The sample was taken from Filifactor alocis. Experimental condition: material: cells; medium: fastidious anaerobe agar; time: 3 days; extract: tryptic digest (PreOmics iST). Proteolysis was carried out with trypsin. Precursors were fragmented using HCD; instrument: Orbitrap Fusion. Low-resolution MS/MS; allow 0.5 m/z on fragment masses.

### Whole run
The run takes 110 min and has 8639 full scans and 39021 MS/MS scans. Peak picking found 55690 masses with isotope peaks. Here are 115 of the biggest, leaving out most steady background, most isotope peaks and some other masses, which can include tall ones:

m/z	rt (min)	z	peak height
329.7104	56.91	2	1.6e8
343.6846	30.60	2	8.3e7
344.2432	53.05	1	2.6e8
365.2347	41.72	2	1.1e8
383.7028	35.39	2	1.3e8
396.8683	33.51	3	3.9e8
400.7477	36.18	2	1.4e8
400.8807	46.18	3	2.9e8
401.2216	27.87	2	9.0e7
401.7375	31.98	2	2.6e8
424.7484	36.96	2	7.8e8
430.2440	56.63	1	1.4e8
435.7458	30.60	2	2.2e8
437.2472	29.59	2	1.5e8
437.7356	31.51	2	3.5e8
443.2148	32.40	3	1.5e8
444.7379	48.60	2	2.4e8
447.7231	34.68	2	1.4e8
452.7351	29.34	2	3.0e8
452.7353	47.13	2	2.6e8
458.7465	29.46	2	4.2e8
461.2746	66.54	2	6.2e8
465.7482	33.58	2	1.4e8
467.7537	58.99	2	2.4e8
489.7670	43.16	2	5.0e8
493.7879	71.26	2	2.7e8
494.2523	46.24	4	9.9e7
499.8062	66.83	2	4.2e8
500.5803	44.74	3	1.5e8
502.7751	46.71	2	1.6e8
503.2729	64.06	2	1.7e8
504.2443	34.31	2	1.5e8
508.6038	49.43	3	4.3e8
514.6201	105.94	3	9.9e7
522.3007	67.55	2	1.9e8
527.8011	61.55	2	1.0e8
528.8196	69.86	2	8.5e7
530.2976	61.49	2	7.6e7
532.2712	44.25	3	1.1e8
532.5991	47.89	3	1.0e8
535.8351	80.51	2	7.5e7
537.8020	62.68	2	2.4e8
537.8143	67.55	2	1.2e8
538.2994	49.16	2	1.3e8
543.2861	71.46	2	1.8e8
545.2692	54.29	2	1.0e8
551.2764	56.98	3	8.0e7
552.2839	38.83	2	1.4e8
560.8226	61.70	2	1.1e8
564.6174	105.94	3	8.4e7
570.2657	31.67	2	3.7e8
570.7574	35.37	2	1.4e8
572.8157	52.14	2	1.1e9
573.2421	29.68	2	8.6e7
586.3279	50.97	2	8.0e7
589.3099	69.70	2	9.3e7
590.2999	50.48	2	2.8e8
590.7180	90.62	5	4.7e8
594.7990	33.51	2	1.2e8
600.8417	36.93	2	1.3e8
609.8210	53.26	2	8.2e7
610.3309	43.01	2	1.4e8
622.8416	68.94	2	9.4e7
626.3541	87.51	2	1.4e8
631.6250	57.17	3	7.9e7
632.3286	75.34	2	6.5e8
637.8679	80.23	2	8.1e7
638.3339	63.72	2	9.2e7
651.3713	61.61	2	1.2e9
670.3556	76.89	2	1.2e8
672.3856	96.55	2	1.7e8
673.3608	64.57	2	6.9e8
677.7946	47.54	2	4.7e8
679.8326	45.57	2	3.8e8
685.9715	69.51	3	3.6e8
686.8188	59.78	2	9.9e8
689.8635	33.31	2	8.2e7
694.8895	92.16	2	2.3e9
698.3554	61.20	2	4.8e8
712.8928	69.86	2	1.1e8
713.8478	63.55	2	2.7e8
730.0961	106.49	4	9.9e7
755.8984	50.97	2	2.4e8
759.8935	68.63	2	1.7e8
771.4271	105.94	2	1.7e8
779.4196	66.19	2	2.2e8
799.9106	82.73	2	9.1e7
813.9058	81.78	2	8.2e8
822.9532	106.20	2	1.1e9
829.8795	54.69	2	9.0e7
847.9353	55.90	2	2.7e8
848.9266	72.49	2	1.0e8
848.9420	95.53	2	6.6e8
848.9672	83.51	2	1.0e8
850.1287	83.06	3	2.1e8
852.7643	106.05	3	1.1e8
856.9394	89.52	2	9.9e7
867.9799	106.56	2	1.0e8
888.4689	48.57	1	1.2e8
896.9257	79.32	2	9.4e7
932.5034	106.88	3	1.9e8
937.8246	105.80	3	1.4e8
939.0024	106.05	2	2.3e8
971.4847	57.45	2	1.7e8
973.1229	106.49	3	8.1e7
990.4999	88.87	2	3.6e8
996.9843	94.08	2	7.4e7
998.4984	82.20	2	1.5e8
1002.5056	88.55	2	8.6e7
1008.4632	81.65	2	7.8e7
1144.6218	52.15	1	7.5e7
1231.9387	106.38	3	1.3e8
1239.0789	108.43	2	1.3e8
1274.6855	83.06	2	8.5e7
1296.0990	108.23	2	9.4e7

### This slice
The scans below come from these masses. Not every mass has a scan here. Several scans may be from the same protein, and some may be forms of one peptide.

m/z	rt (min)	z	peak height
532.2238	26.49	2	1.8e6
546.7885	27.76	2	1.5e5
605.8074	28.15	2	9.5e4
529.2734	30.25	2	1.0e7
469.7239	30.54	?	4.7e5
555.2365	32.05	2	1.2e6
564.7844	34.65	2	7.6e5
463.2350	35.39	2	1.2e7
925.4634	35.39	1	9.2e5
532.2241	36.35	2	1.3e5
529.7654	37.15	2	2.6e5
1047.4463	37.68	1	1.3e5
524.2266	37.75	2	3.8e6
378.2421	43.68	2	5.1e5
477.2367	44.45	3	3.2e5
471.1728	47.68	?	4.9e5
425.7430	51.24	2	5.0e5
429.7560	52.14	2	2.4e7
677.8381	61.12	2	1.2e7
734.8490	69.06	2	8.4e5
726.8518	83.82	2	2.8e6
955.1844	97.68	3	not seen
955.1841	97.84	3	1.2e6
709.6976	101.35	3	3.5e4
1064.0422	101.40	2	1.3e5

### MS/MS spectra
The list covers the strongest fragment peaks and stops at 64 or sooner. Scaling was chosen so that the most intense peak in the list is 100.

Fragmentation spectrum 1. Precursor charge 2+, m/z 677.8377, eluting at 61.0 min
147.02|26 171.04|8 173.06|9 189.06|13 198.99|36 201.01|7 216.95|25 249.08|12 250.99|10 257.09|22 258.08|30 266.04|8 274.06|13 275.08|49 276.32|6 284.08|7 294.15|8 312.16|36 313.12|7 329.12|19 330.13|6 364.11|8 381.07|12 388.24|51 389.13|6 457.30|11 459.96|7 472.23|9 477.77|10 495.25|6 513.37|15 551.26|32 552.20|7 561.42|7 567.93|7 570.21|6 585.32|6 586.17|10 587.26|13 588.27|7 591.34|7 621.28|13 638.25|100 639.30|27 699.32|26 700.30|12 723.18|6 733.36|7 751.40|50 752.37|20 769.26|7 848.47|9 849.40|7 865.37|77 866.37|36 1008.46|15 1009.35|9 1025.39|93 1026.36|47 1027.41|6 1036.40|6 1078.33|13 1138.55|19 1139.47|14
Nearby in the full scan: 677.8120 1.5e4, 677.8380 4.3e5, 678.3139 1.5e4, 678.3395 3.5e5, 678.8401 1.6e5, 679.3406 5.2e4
Fragment ions: 147.02 is y1, 189.06 is a2, 198.99 is b2-H2O, 216.95 is b2, 257.09 is y2-H2O, 258.08 is y2-NH3, 275.08 is y2, 312.16 is b3-H2O, 388.24 is y3, 389.13 is y3 13C, 472.23 is b4-H2O, 513.37 is y8++, 551.26 is y4, 552.20 is y4 13C, 586.17 is b5-H2O, 621.28 is y5-NH3, 638.25 is y5, 639.30 is y5 13C, 699.32 is b6-H2O, 700.30 is b6-H2O 13C, 733.36 is y6-H2O, 751.40 is y6, 752.37 is y6 13C, 848.47 is y7-NH3, 865.37 is y7, 866.37 is y7 13C, 1008.46 is y8-NH3, 1009.35 is y8-NH3 13C, 1025.39 is y8, 1026.36 is y8 13C, 1138.55 is y9, 1139.47 is y9 13C
Interpretation: ESLC[Carbamidomethyl]NLSYLQK
Reliability: 99%

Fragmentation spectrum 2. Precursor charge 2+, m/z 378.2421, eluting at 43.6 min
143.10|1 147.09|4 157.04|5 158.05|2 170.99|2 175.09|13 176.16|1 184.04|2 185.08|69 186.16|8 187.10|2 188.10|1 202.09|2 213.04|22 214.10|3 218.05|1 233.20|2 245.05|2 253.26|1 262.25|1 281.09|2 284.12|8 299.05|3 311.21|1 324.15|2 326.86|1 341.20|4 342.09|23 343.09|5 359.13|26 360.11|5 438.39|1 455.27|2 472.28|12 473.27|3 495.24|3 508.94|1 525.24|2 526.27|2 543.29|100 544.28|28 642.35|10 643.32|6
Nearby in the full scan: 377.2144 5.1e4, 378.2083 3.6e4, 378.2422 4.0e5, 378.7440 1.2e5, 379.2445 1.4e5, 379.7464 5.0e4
Fragment ions: 157.04 is y1-H2O, 175.09 is y1, 185.08 is a2, 213.04 is b2, 284.12 is b3, 341.20 is y3-H2O, 342.09 is y3-NH3, 359.13 is y3, 360.11 is y3 13C, 472.28 is y4, 473.27 is y4 13C, 525.24 is y5-H2O, 526.27 is y5-NH3, 543.29 is y5, 544.28 is y5 13C, 642.35 is y6
Interpretation: LVALPSR
Reliability: 99%

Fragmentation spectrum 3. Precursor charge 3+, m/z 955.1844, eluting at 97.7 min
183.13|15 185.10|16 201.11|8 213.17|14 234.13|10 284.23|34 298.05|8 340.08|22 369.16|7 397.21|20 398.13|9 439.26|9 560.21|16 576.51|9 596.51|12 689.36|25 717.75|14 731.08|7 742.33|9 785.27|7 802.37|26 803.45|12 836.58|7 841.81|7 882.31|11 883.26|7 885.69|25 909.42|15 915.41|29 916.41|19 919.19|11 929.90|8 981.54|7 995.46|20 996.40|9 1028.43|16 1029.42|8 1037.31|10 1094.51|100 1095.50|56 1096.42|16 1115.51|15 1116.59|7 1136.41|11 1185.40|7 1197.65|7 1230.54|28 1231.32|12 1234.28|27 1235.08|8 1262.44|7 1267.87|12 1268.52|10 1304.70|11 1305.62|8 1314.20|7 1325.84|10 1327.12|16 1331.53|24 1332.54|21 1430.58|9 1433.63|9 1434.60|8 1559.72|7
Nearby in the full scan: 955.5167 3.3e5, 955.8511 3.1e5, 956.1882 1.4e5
Fragment ions: 185.10 is a2, 213.17 is b2, 234.13 is y2, 284.23 is b3, 397.21 is b4 or y3, 560.21 is y4, 596.51 is b11++, 689.36 is y5, 717.75 is b13++, 785.27 is y6-NH3, 802.37 is y6, 803.45 is y6 13C, 885.69 is y15++, 909.42 is b17-H2O++, 915.41 is y7, 916.41 is y7 13C, 995.46 is b9, 996.40 is b9 13C, 1028.43 is y8, 1029.42 is y8 13C, 1094.51 is b10, 1095.50 is b10 13C, 1115.51 is y9, 1116.59 is y9 13C, 1185.40 is y20++, 1230.54 is y10, 1234.28 is b22++ or y21++, 1304.70 is b12, 1305.62 is b12 13C, 1331.53 is y11, 1332.54 is y11 13C, 1430.58 is y12, 1433.63 is b13, 1434.60 is b13 13C, 1559.72 is y13
Interpretation: LVALPSREEVPIEVTDSLIIEYYSK
Reliability: 99%

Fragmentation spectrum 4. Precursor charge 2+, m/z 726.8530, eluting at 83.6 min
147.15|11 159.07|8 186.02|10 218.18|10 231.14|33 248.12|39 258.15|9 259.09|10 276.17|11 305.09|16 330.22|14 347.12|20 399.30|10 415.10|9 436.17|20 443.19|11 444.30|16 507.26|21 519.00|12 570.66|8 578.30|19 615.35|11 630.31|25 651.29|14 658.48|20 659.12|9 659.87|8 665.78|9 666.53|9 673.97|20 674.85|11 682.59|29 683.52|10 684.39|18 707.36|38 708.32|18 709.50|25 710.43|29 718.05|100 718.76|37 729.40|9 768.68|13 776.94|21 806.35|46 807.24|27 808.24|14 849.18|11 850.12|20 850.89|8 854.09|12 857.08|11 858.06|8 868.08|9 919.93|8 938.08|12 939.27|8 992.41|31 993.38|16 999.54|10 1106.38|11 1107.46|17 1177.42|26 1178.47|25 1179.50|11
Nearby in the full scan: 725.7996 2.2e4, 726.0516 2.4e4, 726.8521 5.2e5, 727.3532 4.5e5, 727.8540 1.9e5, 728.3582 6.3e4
Fragment ions: 147.15 is y1, 159.07 is Imm-W, 218.18 is y2, 248.12 is a2, 258.15 is b2-H2O, 259.09 is b2-NH3, 276.17 is b2, 305.09 is y3, 347.12 is b3, 436.17 is y4, 443.19 is b4-H2O, 507.26 is y5, 578.30 is y6, 630.31 is b5-NH3, 707.36 is y7, 708.32 is y7 13C, 718.05 is p-H2O++, 718.76 is p-NH3++, 806.35 is y8, 807.24 is y8 13C, 992.41 is y9, 993.38 is y9 13C, 1106.38 is y10, 1177.42 is y11
Interpretation: QFANWVEAAMSAK
Reliability: 99%

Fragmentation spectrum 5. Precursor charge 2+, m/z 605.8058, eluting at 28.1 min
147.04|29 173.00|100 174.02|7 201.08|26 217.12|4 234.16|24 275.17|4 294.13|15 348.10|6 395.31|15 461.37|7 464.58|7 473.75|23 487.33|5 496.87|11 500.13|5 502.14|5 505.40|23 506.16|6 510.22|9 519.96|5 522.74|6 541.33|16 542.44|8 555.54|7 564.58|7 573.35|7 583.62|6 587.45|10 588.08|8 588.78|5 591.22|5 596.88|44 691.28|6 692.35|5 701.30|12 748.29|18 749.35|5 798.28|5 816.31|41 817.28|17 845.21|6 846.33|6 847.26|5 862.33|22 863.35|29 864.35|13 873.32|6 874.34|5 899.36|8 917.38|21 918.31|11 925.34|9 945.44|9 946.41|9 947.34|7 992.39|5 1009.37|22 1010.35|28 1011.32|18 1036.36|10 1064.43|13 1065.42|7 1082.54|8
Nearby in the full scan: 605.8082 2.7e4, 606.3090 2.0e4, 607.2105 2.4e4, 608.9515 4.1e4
Fragment ions: 147.04 is y1, 294.13 is y2, 395.31 is y3, 510.22 is y4, 541.33 is y9++, 588.08 is b5, 596.88 is p-H2O++, 701.30 is b6, 798.28 is b7-H2O, 816.31 is b7, 817.28 is b7 13C, 899.36 is b8-H2O, 917.38 is b8, 918.31 is b8 13C, 925.34 is y8, 1064.43 is b9, 1065.42 is b9 13C
Interpretation: ERSQSIDTFK
Reliability: 90%

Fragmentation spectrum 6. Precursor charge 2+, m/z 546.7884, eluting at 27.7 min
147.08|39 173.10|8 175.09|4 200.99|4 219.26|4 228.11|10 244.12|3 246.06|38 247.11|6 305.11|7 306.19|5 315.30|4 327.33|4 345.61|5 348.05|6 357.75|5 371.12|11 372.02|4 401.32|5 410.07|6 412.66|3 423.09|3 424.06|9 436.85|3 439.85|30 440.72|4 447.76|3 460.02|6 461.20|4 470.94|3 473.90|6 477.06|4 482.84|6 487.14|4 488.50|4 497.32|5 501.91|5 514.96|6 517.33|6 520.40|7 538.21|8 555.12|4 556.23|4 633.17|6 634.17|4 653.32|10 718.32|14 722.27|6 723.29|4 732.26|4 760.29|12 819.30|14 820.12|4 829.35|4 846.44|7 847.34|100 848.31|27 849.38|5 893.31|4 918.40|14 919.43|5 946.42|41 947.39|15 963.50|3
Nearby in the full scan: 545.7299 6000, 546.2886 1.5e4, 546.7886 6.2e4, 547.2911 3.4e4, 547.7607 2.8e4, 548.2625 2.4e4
Fragment ions: 147.08 is y1, 228.11 is y2-H2O, 246.06 is y2, 371.12 is b3, 424.06 is b7++, 439.85 is y7++, 718.32 is b6, 722.27 is y6, 723.29 is y6 13C, 819.30 is a7, 829.35 is b7-H2O, 847.34 is b7, 848.31 is b7 13C, 918.40 is a8, 946.42 is b8, 947.39 is b8 13C
Interpretation: VDRPSYEVK
Reliability: 99%

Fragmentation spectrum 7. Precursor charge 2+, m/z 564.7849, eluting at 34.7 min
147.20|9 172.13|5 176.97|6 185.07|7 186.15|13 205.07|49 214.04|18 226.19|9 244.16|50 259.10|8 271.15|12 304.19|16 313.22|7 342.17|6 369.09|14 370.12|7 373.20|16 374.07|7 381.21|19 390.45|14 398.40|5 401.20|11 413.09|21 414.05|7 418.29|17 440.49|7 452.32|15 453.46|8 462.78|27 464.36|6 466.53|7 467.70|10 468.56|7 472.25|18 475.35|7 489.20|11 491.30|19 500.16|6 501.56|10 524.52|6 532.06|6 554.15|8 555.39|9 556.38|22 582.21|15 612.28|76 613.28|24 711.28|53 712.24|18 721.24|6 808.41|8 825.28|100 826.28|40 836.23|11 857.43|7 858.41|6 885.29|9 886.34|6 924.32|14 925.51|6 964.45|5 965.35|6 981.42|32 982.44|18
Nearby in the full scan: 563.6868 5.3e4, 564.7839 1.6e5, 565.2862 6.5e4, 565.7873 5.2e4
Fragment ions: 147.20 is y1, 205.07 is b2, 226.19 is y2-H2O, 244.16 is y2, 304.19 is b3, 381.21 is y3, 401.20 is b4-NH3, 413.09 is y7++, 418.29 is b4, 452.32 is y4, 462.78 is y8++, 491.30 is y9++, 500.16 is b5-NH3, 612.28 is y5, 613.28 is y5 13C, 711.28 is y6, 712.24 is y6 13C, 808.41 is y7-NH3, 825.28 is y7, 826.28 is y7 13C, 857.43 is a8, 885.29 is b8, 886.34 is b8 13C, 924.32 is y8, 925.51 is y8 13C, 965.35 is b9-NH3, 981.42 is y9
Interpretation: FGVNVC[Carbamidomethyl]AHPK
Reliability: 99%

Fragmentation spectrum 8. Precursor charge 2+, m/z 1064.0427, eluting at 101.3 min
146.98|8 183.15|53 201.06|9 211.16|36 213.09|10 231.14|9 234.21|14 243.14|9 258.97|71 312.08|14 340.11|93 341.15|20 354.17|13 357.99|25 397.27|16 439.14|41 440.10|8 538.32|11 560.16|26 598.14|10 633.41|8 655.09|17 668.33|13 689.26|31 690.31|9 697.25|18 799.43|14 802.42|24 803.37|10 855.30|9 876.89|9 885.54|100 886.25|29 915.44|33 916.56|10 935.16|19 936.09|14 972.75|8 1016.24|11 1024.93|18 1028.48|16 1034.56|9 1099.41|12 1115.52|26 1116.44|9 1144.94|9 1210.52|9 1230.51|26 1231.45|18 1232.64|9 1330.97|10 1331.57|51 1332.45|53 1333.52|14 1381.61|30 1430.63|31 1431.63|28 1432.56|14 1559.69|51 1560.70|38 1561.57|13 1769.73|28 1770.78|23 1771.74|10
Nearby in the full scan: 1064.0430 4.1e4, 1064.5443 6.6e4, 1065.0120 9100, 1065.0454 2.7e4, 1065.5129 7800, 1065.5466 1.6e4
Relative to scan 3, the neutral mass is about 736.46 Da lighter. The peaks in common include scan 3's y7, y8, y9, y10, y11, y12, y13 and y15++. Moved by the same mass: scan 3's b9 to 258.97 (b2 here), b10 to 357.99 (b3 here), b13 to 697.25 (b6 here).
Fragment ions: 146.98 is y1, 231.14 is a2, 234.21 is y2, 258.97 is b2, 340.11 is b3-H2O, 357.99 is b3, 397.27 is y3, 560.16 is y4, 689.26 is y5, 690.31 is y5 13C, 697.25 is b6, 802.42 is y6, 803.37 is y6 13C, 885.54 is y15++, 915.44 is y7, 916.56 is y7 13C, 935.16 is y16++, 1028.48 is y8, 1099.41 is b10, 1115.52 is y9, 1116.44 is y9 13C, 1230.51 is y10, 1231.45 is y10 13C, 1331.57 is y11, 1332.45 is y11 13C, 1430.63 is y12, 1431.63 is y12 13C, 1559.69 is y13, 1560.70 is y13 13C, 1769.73 is y15, 1770.78 is y15 13C
Interpretation: EEVPIEVTDSLIIEYYSK
Reliability: 99%

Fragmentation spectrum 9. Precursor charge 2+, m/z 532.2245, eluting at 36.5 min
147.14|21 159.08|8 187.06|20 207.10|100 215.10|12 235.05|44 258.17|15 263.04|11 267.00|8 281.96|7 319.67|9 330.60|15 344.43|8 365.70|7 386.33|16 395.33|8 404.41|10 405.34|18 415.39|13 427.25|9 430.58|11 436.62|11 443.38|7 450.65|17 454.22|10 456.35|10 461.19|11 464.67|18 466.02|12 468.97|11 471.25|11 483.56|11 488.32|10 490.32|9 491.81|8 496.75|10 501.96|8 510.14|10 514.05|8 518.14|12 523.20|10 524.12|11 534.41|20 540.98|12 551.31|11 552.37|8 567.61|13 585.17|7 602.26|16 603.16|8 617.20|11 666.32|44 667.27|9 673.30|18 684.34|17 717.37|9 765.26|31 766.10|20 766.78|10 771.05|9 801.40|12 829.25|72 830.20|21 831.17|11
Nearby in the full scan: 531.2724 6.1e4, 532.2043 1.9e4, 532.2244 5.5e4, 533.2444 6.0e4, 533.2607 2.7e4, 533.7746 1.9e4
Fragment ions: 147.14 is y1, 207.10 is a2, 235.05 is b2, 258.17 is y2-H2O, 415.39 is y6++, 496.75 is y7++, 523.20 is p-H2O++, 551.31 is y4, 666.32 is y5, 667.27 is y5 13C, 829.25 is y6, 830.20 is y6 13C
Interpretation: AYYDM[Oxidation]QEK
Reliability: 99%

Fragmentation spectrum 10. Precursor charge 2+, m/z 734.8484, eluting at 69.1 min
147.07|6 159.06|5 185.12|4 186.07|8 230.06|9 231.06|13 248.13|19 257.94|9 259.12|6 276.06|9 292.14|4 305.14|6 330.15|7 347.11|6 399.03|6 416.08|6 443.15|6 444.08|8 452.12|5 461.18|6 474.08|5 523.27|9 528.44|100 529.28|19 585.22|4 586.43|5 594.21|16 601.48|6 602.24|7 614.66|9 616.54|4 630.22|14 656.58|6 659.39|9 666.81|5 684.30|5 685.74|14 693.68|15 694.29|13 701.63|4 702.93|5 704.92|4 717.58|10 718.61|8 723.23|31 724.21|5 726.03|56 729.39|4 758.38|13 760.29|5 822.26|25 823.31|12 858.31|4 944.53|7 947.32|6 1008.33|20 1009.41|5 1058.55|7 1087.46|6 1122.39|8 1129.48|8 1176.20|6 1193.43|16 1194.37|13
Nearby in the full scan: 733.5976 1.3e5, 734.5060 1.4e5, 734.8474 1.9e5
Against scan 4, this peptide measures about 15.99 Da heavier. The peaks in common include that scan's b2, b3, y1 and y3. Shifted by that mass: that scan's y4 to 452.12, y5 to 523.27, y6 to 594.21, y7 to 723.23, y8 to 822.26.
Fragment ions: 147.07 is y1, 159.06 is Imm-W, 248.13 is a2, 257.94 is b2-H2O, 276.06 is b2, 305.14 is y3, 330.15 is b3-NH3, 347.11 is b3, 443.15 is b4-H2O, 444.08 is b4-NH3, 452.12 is y4, 461.18 is b4, 523.27 is y5, 594.21 is y6, 630.22 is b5-NH3, 723.23 is y7, 724.21 is y7 13C, 726.03 is p-H2O++, 729.39 is b6-NH3, 822.26 is y8, 823.31 is y8 13C, 858.31 is b7-NH3, 1008.33 is y9, 1009.41 is y9 13C, 1122.39 is y10, 1193.43 is y11, 1194.37 is y11 13C
Interpretation: QFANWVEAAM[Oxidation]SAK
Reliability: 99%

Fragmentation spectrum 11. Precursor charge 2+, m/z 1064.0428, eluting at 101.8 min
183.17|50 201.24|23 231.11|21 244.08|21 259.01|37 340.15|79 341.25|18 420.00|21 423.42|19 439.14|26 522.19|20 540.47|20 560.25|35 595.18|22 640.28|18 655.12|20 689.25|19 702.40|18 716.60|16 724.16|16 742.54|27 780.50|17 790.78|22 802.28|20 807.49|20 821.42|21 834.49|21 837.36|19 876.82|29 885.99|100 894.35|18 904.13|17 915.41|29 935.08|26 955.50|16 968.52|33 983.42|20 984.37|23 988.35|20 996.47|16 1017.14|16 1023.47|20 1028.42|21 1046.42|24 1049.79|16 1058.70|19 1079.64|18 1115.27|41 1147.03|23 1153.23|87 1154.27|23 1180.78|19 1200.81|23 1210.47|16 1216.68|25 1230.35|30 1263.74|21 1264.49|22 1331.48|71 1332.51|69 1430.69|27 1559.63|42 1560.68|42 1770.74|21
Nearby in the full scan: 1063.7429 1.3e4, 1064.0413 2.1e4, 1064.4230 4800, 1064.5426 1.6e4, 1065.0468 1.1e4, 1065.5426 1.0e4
The same precursor as scan 8. The peaks in common include scan 8's y7, y8, y9, y10, y11, y12, y13 and y16++.
Fragment ions: 231.11 is a2, 259.01 is b2, 340.15 is b3-H2O, 560.25 is y4, 689.25 is y5, 780.50 is y13++, 802.28 is y6, 915.41 is y7, 935.08 is y16++, 984.37 is a9, 1028.42 is y8, 1115.27 is y9, 1230.35 is y10, 1331.48 is y11, 1332.51 is y11 13C, 1430.69 is y12, 1559.63 is y13, 1560.68 is y13 13C
Interpretation: EEVPIEVTDSLIIEYYSK
Reliability: 99%

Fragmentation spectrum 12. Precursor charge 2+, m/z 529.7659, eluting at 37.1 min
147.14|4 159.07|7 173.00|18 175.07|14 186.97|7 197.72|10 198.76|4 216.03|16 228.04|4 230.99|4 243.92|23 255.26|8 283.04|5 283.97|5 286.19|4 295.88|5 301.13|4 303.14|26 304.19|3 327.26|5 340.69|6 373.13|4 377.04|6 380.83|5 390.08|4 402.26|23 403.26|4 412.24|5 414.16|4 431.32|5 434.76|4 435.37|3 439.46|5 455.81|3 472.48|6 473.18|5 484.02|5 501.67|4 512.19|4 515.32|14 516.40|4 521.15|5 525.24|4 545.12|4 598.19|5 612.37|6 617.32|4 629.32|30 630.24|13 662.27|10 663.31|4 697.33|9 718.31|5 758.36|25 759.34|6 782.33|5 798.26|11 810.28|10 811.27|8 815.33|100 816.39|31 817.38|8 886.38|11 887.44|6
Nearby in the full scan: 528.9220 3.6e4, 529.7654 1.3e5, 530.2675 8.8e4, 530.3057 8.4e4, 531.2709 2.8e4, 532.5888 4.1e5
Fragment ions: 173.00 is b2, 175.07 is y1, 216.03 is a3, 243.92 is b3, 283.04 is b4-H2O, 286.19 is y2-NH3, 301.13 is b4, 303.14 is y2, 402.26 is y3, 403.26 is y3 13C, 515.32 is y4, 516.40 is y4 13C, 612.37 is y5-NH3, 629.32 is y5, 630.24 is y5 13C, 758.36 is y6, 759.34 is y6 13C, 815.33 is y7, 816.39 is y7 13C, 886.38 is y8, 887.44 is y8 13C
Interpretation: GN[Deamidated]AGENLVQR
Reliability: 95%

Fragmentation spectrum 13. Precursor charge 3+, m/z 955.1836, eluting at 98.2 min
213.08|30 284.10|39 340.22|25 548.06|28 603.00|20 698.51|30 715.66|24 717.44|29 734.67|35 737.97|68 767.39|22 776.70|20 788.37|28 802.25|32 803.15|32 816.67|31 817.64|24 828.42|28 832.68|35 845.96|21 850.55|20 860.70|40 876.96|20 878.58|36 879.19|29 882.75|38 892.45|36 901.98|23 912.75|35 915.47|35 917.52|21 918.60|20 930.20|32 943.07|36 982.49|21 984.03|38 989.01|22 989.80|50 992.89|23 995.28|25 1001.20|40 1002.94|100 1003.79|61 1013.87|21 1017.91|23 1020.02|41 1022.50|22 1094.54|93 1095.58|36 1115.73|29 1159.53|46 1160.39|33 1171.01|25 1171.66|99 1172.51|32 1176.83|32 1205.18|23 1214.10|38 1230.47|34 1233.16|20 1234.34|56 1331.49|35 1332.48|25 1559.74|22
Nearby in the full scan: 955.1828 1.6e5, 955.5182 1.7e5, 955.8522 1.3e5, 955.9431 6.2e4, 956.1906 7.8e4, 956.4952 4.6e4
Same precursor as scan 3. Shared peaks include scan 3's b10, b13++, y6, y7, y9, y10, y11 and y13.
Fragment ions: 213.08 is b2, 284.10 is b3, 548.06 is b10++, 715.66 is y12++, 717.44 is b13++, 767.39 is b14++, 802.25 is y6, 828.42 is y14-NH3++ or y14-H2O++, 915.47 is y7, 917.52 is y24+++, 995.28 is b9, 1022.50 is b19-H2O++, 1094.54 is b10, 1095.58 is b10 13C, 1115.73 is y9, 1230.47 is y10, 1234.34 is b22++ or y21++, 1331.49 is y11, 1332.48 is y11 13C, 1559.74 is y13
Interpretation: LVALPSREEVPIEVTDSLIIEYYSK
Reliability: 99%

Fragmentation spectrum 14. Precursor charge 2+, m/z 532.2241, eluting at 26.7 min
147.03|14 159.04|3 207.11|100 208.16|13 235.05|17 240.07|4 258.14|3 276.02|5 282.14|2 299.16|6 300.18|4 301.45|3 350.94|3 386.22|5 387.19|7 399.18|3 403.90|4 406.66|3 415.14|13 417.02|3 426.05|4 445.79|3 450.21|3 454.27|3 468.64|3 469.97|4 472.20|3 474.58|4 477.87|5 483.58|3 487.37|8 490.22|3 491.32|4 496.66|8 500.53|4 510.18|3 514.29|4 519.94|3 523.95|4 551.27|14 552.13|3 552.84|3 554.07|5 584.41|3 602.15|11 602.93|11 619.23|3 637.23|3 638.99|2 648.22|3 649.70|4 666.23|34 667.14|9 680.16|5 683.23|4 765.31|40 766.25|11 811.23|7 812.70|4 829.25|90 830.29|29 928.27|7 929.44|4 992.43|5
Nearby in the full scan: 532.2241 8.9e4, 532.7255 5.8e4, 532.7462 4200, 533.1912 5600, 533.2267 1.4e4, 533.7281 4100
Same precursor as scan 9, but 10 min earlier. The peaks in common include that scan's b2, y1, y4, y5, y6, y6++ and y7++.
Fragment ions: 147.03 is y1, 207.11 is a2, 235.05 is b2, 258.14 is y2-H2O, 386.22 is y3-H2O, 387.19 is y3-NH3, 415.14 is y6++, 496.66 is y7++, 551.27 is y4, 552.13 is y4 13C, 648.22 is y5-H2O, 666.23 is y5, 667.14 is y5 13C, 811.23 is y6-H2O, 829.25 is y6, 830.29 is y6 13C, 992.43 is y7
Interpretation: AYYDM[Oxidation]QEK
Reliability: 99%

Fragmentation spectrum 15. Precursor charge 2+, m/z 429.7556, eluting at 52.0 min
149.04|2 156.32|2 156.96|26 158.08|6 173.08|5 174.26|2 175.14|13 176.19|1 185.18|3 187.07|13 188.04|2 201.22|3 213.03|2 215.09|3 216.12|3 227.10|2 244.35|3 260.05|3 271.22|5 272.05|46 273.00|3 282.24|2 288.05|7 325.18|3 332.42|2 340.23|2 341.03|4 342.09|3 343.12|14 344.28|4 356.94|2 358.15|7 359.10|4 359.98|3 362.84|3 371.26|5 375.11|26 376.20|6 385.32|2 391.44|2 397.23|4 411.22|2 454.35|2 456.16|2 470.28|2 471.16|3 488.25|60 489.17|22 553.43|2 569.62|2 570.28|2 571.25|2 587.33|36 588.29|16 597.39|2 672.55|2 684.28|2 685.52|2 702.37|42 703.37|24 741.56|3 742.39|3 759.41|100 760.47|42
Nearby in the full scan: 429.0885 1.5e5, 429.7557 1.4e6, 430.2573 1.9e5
Fragment ions: 156.96 is b2, 175.14 is y1, 271.22 is y2-NH3, 272.05 is b3, 288.05 is y2, 358.15 is y3-NH3, 375.11 is y3, 376.20 is y3 13C, 471.16 is y4-NH3, 488.25 is y4, 489.17 is y4 13C, 570.28 is y5-NH3, 587.33 is y5, 588.29 is y5 13C, 702.37 is y6, 703.37 is y6 13C, 759.41 is y7, 760.47 is y7 13C
Interpretation: VGDVISLR
Reliability: 99%

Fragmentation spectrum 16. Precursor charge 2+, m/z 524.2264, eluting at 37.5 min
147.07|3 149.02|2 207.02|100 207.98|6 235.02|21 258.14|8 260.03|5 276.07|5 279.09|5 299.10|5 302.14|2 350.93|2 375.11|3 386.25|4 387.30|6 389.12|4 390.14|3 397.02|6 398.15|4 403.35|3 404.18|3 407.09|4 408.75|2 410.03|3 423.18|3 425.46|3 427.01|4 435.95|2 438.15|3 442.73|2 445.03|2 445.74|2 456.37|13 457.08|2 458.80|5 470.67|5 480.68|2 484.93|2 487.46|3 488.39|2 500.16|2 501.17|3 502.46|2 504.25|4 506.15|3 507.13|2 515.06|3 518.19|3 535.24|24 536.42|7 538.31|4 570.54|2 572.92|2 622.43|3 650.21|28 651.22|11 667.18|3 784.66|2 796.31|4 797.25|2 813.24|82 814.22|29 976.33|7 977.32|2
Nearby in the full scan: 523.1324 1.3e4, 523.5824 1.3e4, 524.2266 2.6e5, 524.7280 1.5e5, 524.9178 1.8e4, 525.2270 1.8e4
Relative to scan 14, the neutral mass is about 16.00 Da lighter. Recurring here: scan 14's b2 and y1. Shifted by that mass: scan 14's y4 to 535.24, y5 to 650.21, y6 to 813.24, y7 to 976.33.
Fragment ions: 147.07 is y1, 207.02 is a2, 235.02 is b2, 258.14 is y2-H2O, 276.07 is y2, 404.18 is y3, 518.19 is y4-NH3, 535.24 is y4, 536.42 is y4 13C, 650.21 is y5, 651.22 is y5 13C, 796.31 is y6-NH3, 797.25 is y6-NH3 13C, 813.24 is y6, 814.22 is y6 13C, 976.33 is y7, 977.32 is y7 13C
Interpretation: AYYDMQEK
Reliability: 99%

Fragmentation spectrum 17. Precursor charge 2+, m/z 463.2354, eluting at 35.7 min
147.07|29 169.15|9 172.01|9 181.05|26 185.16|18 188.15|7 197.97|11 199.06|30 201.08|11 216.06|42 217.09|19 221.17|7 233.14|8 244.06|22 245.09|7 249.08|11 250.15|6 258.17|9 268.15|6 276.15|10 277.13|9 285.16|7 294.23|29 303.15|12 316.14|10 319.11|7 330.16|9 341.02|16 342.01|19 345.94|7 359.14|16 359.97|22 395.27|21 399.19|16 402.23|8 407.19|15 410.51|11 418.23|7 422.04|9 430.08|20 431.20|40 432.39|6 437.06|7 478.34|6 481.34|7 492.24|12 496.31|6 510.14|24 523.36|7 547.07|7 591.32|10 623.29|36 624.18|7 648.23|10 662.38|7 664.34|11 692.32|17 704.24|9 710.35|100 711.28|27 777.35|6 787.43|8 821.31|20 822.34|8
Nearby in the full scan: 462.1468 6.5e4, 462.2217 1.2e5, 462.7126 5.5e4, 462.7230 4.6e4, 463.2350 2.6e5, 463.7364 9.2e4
Against scan 5, this peptide measures about 285.14 Da lighter. The peaks in common include that scan's y1, y2, y3 and y4. Moved by the same mass: that scan's b5 to 303.15 (b3 here).
Fragment ions: 147.07 is y1, 188.15 is a2, 197.97 is b2-H2O, 199.06 is b2-NH3, 216.06 is b2, 276.15 is y2-H2O, 285.16 is b3-H2O, 294.23 is y2, 303.15 is b3, 395.27 is y3, 399.19 is b4-NH3, 492.24 is y4-H2O, 510.14 is y4, 623.29 is y5, 624.18 is y5 13C, 692.32 is y6-H2O, 710.35 is y6, 711.28 is y6 13C
Interpretation: SQSIDTFK
Reliability: 99%

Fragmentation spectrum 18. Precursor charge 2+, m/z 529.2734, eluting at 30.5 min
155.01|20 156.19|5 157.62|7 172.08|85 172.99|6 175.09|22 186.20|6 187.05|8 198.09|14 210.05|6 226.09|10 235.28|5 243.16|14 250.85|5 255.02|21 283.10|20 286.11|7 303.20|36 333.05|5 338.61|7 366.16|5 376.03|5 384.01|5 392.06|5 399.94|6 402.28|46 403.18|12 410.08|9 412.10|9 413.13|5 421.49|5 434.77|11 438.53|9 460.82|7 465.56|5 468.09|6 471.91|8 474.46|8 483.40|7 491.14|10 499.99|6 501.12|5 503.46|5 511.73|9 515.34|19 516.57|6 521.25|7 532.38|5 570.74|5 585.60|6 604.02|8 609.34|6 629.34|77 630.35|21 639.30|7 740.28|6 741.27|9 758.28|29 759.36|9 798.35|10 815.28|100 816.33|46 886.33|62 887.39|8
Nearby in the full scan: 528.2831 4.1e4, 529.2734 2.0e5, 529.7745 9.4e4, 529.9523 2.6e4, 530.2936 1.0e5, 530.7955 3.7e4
Relative to scan 12, the neutral mass is about 0.98 Da lighter. Shared peaks include that scan's y1, y2, y3, y4, y5, y6, y7 and y8.
Fragment ions: 155.01 is b2-NH3, 172.08 is b2, 175.09 is y1, 226.09 is b3-NH3, 243.16 is b3, 283.10 is b4-NH3, 286.11 is y2-NH3, 303.20 is y2, 402.28 is y3, 403.18 is y3 13C, 412.10 is b5-NH3, 434.77 is y8-H2O++, 515.34 is y4, 629.34 is y5, 630.35 is y5 13C, 639.30 is b7-NH3, 758.28 is y6, 759.36 is y6 13C, 798.35 is y7-NH3, 815.28 is y7, 816.33 is y7 13C, 886.33 is y8, 887.39 is y8 13C
Interpretation: GNAGENLVQR
Reliability: 99%

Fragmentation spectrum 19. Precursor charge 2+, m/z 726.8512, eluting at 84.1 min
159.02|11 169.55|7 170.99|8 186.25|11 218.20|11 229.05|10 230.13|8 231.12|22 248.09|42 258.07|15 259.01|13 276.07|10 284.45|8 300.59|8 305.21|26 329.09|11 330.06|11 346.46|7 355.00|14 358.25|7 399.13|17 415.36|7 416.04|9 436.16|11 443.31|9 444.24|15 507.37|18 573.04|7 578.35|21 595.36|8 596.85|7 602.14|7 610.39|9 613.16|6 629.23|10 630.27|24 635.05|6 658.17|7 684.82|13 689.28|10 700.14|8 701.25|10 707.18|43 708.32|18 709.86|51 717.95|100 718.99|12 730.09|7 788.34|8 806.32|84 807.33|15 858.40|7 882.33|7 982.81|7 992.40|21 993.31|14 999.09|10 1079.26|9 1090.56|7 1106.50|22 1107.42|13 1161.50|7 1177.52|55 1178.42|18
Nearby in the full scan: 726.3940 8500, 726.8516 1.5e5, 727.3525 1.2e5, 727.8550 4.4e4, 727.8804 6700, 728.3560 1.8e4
Same precursor as scan 4 and at about the same time. Shared peaks include scan 4's y4, y5, y6, y7, y8, y9, y10 and y11.
Fragment ions: 159.02 is Imm-W, 218.20 is y2, 248.09 is a2, 258.07 is b2-H2O, 276.07 is b2, 305.21 is y3, 329.09 is b3-H2O, 436.16 is y4, 443.31 is b4-H2O, 444.24 is b4-NH3, 507.37 is y5, 578.35 is y6, 629.23 is b5-H2O, 630.27 is b5-NH3, 689.28 is y7-H2O, 707.18 is y7, 708.32 is y7 13C, 717.95 is p-H2O++, 788.34 is y8-H2O, 806.32 is y8, 807.33 is y8 13C, 858.40 is b7-NH3, 992.40 is y9, 993.31 is y9 13C, 1106.50 is y10, 1107.42 is y10 13C, 1177.52 is y11, 1178.42 is y11 13C
Interpretation: QFANWVEAAMSAK
Reliability: 99%

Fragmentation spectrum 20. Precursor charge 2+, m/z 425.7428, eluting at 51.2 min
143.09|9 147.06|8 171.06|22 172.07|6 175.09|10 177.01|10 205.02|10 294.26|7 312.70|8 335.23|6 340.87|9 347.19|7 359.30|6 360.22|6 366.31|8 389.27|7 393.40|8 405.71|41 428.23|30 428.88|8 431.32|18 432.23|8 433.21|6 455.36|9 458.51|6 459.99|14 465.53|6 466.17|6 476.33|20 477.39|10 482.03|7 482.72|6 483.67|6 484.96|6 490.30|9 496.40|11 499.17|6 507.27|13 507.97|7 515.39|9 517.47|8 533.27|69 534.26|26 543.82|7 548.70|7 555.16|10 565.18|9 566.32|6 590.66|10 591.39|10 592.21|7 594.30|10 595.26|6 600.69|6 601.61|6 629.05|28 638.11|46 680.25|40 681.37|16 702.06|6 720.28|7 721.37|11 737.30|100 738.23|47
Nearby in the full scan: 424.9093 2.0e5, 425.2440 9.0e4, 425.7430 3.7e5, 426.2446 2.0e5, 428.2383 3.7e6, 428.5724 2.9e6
Fragment ions: 143.09 is a2, 171.06 is b2, 175.09 is y1, 340.87 is y6++, 347.19 is a4, 389.27 is y3, 476.33 is y4, 533.27 is y5, 534.26 is y5 13C, 680.25 is y6, 681.37 is y6 13C, 720.28 is y7-NH3, 737.30 is y7, 738.23 is y7 13C
Interpretation: LGFGSTLR
Reliability: 95%

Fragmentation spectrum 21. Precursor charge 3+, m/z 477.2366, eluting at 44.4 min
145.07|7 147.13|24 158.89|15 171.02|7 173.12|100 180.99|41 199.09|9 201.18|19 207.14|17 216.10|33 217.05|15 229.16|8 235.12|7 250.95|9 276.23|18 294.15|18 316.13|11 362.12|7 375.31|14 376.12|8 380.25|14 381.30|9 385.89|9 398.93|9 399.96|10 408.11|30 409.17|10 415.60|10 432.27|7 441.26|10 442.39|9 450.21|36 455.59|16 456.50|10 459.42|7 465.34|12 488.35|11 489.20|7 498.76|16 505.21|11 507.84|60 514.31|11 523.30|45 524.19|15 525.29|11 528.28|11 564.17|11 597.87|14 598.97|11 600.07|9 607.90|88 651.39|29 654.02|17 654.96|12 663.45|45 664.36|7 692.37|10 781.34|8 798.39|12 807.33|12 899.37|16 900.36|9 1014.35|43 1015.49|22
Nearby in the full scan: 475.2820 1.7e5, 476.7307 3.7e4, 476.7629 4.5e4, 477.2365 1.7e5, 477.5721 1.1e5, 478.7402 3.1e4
Relative to scan 17, the neutral mass is about 504.23 Da heavier. Recurring here: that scan's b2, y1 and y2. Shifted by that mass: scan 17's y3 to 899.37 (y7 here), y4 to 1014.35 (y8 here).
Fragment ions: 147.13 is y1, 199.09 is b2-NH3, 216.10 is b2, 276.23 is y2-H2O, 294.15 is y2, 399.96 is y6++, 408.11 is y3, 409.17 is y3 13C, 450.21 is y7++, 505.21 is y4-H2O, 507.84 is y8++, 523.30 is y4, 524.19 is y4 13C, 564.17 is y9++, 607.90 is y10++, 651.39 is y5, 798.39 is y6, 899.37 is y7, 900.36 is y7 13C, 1014.35 is y8, 1015.49 is y8 13C
Interpretation: SQSIDTFKN[Deamidated]NFK
Reliability: 50%
Alternatives: SQSIDTFKNN[Deamidated]FK [45%]
The doubt is over which residue is modified.

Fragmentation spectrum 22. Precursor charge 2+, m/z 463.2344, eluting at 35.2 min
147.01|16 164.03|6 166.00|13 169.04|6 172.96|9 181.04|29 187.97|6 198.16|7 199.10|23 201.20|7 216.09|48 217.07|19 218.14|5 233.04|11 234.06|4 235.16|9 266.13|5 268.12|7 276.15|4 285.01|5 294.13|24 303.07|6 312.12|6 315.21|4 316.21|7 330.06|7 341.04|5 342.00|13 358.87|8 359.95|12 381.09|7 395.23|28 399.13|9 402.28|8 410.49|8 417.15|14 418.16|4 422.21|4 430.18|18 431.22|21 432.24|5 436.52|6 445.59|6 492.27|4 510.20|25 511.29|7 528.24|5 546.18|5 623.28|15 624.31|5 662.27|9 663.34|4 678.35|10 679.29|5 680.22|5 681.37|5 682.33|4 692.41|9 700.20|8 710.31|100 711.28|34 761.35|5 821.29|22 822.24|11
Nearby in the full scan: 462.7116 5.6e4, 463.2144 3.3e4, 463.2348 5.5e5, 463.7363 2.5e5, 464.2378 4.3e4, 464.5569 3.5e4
The same precursor as scan 17 and at about the same time. Shared peaks include that scan's b2, b3, y1, y2, y3, y4, y5 and y6.
Fragment ions: 147.01 is y1, 187.97 is a2, 199.10 is b2-NH3, 216.09 is b2, 276.15 is y2-H2O, 285.01 is b3-H2O, 294.13 is y2, 303.07 is b3, 312.12 is y5++, 395.23 is y3, 399.13 is b4-NH3, 492.27 is y4-H2O, 510.20 is y4, 511.29 is y4 13C, 623.28 is y5, 624.31 is y5 13C, 710.31 is y6, 711.28 is y6 13C, 761.35 is b7-H2O
Interpretation: SQSIDTFK
Reliability: 99%

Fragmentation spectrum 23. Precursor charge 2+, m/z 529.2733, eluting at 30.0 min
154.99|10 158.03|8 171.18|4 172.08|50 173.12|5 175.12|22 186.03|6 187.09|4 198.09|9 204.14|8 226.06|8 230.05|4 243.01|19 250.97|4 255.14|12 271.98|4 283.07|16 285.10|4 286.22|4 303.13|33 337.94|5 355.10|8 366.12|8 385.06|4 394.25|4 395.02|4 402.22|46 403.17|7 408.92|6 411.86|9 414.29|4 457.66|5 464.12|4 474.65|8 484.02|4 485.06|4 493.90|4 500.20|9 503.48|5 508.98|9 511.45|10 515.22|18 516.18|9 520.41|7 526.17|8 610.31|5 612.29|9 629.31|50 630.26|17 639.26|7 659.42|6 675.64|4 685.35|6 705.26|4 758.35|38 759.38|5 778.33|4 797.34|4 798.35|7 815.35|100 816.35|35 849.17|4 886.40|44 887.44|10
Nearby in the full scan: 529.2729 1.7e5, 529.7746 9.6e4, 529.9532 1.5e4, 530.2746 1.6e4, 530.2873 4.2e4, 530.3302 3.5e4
The same precursor as scan 18 and at about the same time. The peaks in common include scan 18's y1, y2, y3, y4, y5, y6, y7 and y8.
Fragment ions: 154.99 is b2-NH3, 158.03 is y1-NH3, 172.08 is b2, 175.12 is y1, 226.06 is b3-NH3, 243.01 is b3, 271.98 is a4, 283.07 is b4-NH3, 285.10 is y2-H2O, 303.13 is y2, 385.06 is y3-NH3, 402.22 is y3, 403.17 is y3 13C, 515.22 is y4, 526.17 is b6-NH3, 612.29 is y5-NH3, 629.31 is y5, 630.26 is y5 13C, 639.26 is b7-NH3, 758.35 is y6, 759.38 is y6 13C, 797.34 is y7-H2O, 798.35 is y7-NH3, 815.35 is y7, 816.35 is y7 13C, 886.40 is y8, 887.44 is y8 13C
Interpretation: GNAGENLVQR
Reliability: 99%

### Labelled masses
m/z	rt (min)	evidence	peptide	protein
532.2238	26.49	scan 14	AYYDM[Oxidation]QEK	rpsD
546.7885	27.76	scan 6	VDRPSYEVK	rpsD
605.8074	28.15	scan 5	ERSQSIDTFK	rpsD
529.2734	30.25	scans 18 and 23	GNAGENLVQR	rpsD
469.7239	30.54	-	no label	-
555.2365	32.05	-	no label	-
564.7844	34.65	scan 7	FGVNVC[Carbamidomethyl]AHPK	rpsD
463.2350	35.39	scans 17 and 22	SQSIDTFK	rpsD
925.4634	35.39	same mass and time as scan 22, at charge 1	SQSIDTFK	rpsD
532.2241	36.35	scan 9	AYYDM[Oxidation]QEK	rpsD
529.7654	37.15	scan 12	GN[Deamidated]AGENLVQR	rpsD
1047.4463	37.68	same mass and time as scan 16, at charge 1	AYYDMQEK	rpsD
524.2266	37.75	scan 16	AYYDMQEK	rpsD
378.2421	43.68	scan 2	LVALPSR	rpsD
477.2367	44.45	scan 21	SQSIDTFKN[Deamidated]NFK (site uncertain)	rpsD
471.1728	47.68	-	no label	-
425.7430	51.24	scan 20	LGFGSTLR	rpsD
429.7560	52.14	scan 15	VGDVISLR	rpsD
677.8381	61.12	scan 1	ESLC[Carbamidomethyl]NLSYLQK	rpsD
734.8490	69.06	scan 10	QFANWVEAAM[Oxidation]SAK	rpsD
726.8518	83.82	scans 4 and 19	QFANWVEAAMSAK	rpsD
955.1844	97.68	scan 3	LVALPSREEVPIEVTDSLIIEYYSK	rpsD
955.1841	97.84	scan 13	LVALPSREEVPIEVTDSLIIEYYSK	rpsD
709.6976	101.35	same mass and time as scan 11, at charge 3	EEVPIEVTDSLIIEYYSK	rpsD
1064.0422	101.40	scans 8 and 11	EEVPIEVTDSLIIEYYSK	rpsD

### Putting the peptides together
- Scans 1, 2, 3, 4, 5, 6, 7, 8, 9, 10, 11, 12, 13, 14, 15, 16, 17, 18, 19, 20, 21, 22 and 23: 14 peptides of Small ribosomal subunit protein uS4 (rpsD, D6GQZ3). These scans cover residues 41-50, 77-107, 119-126, 144-185 and 194-218 of its 218 residues.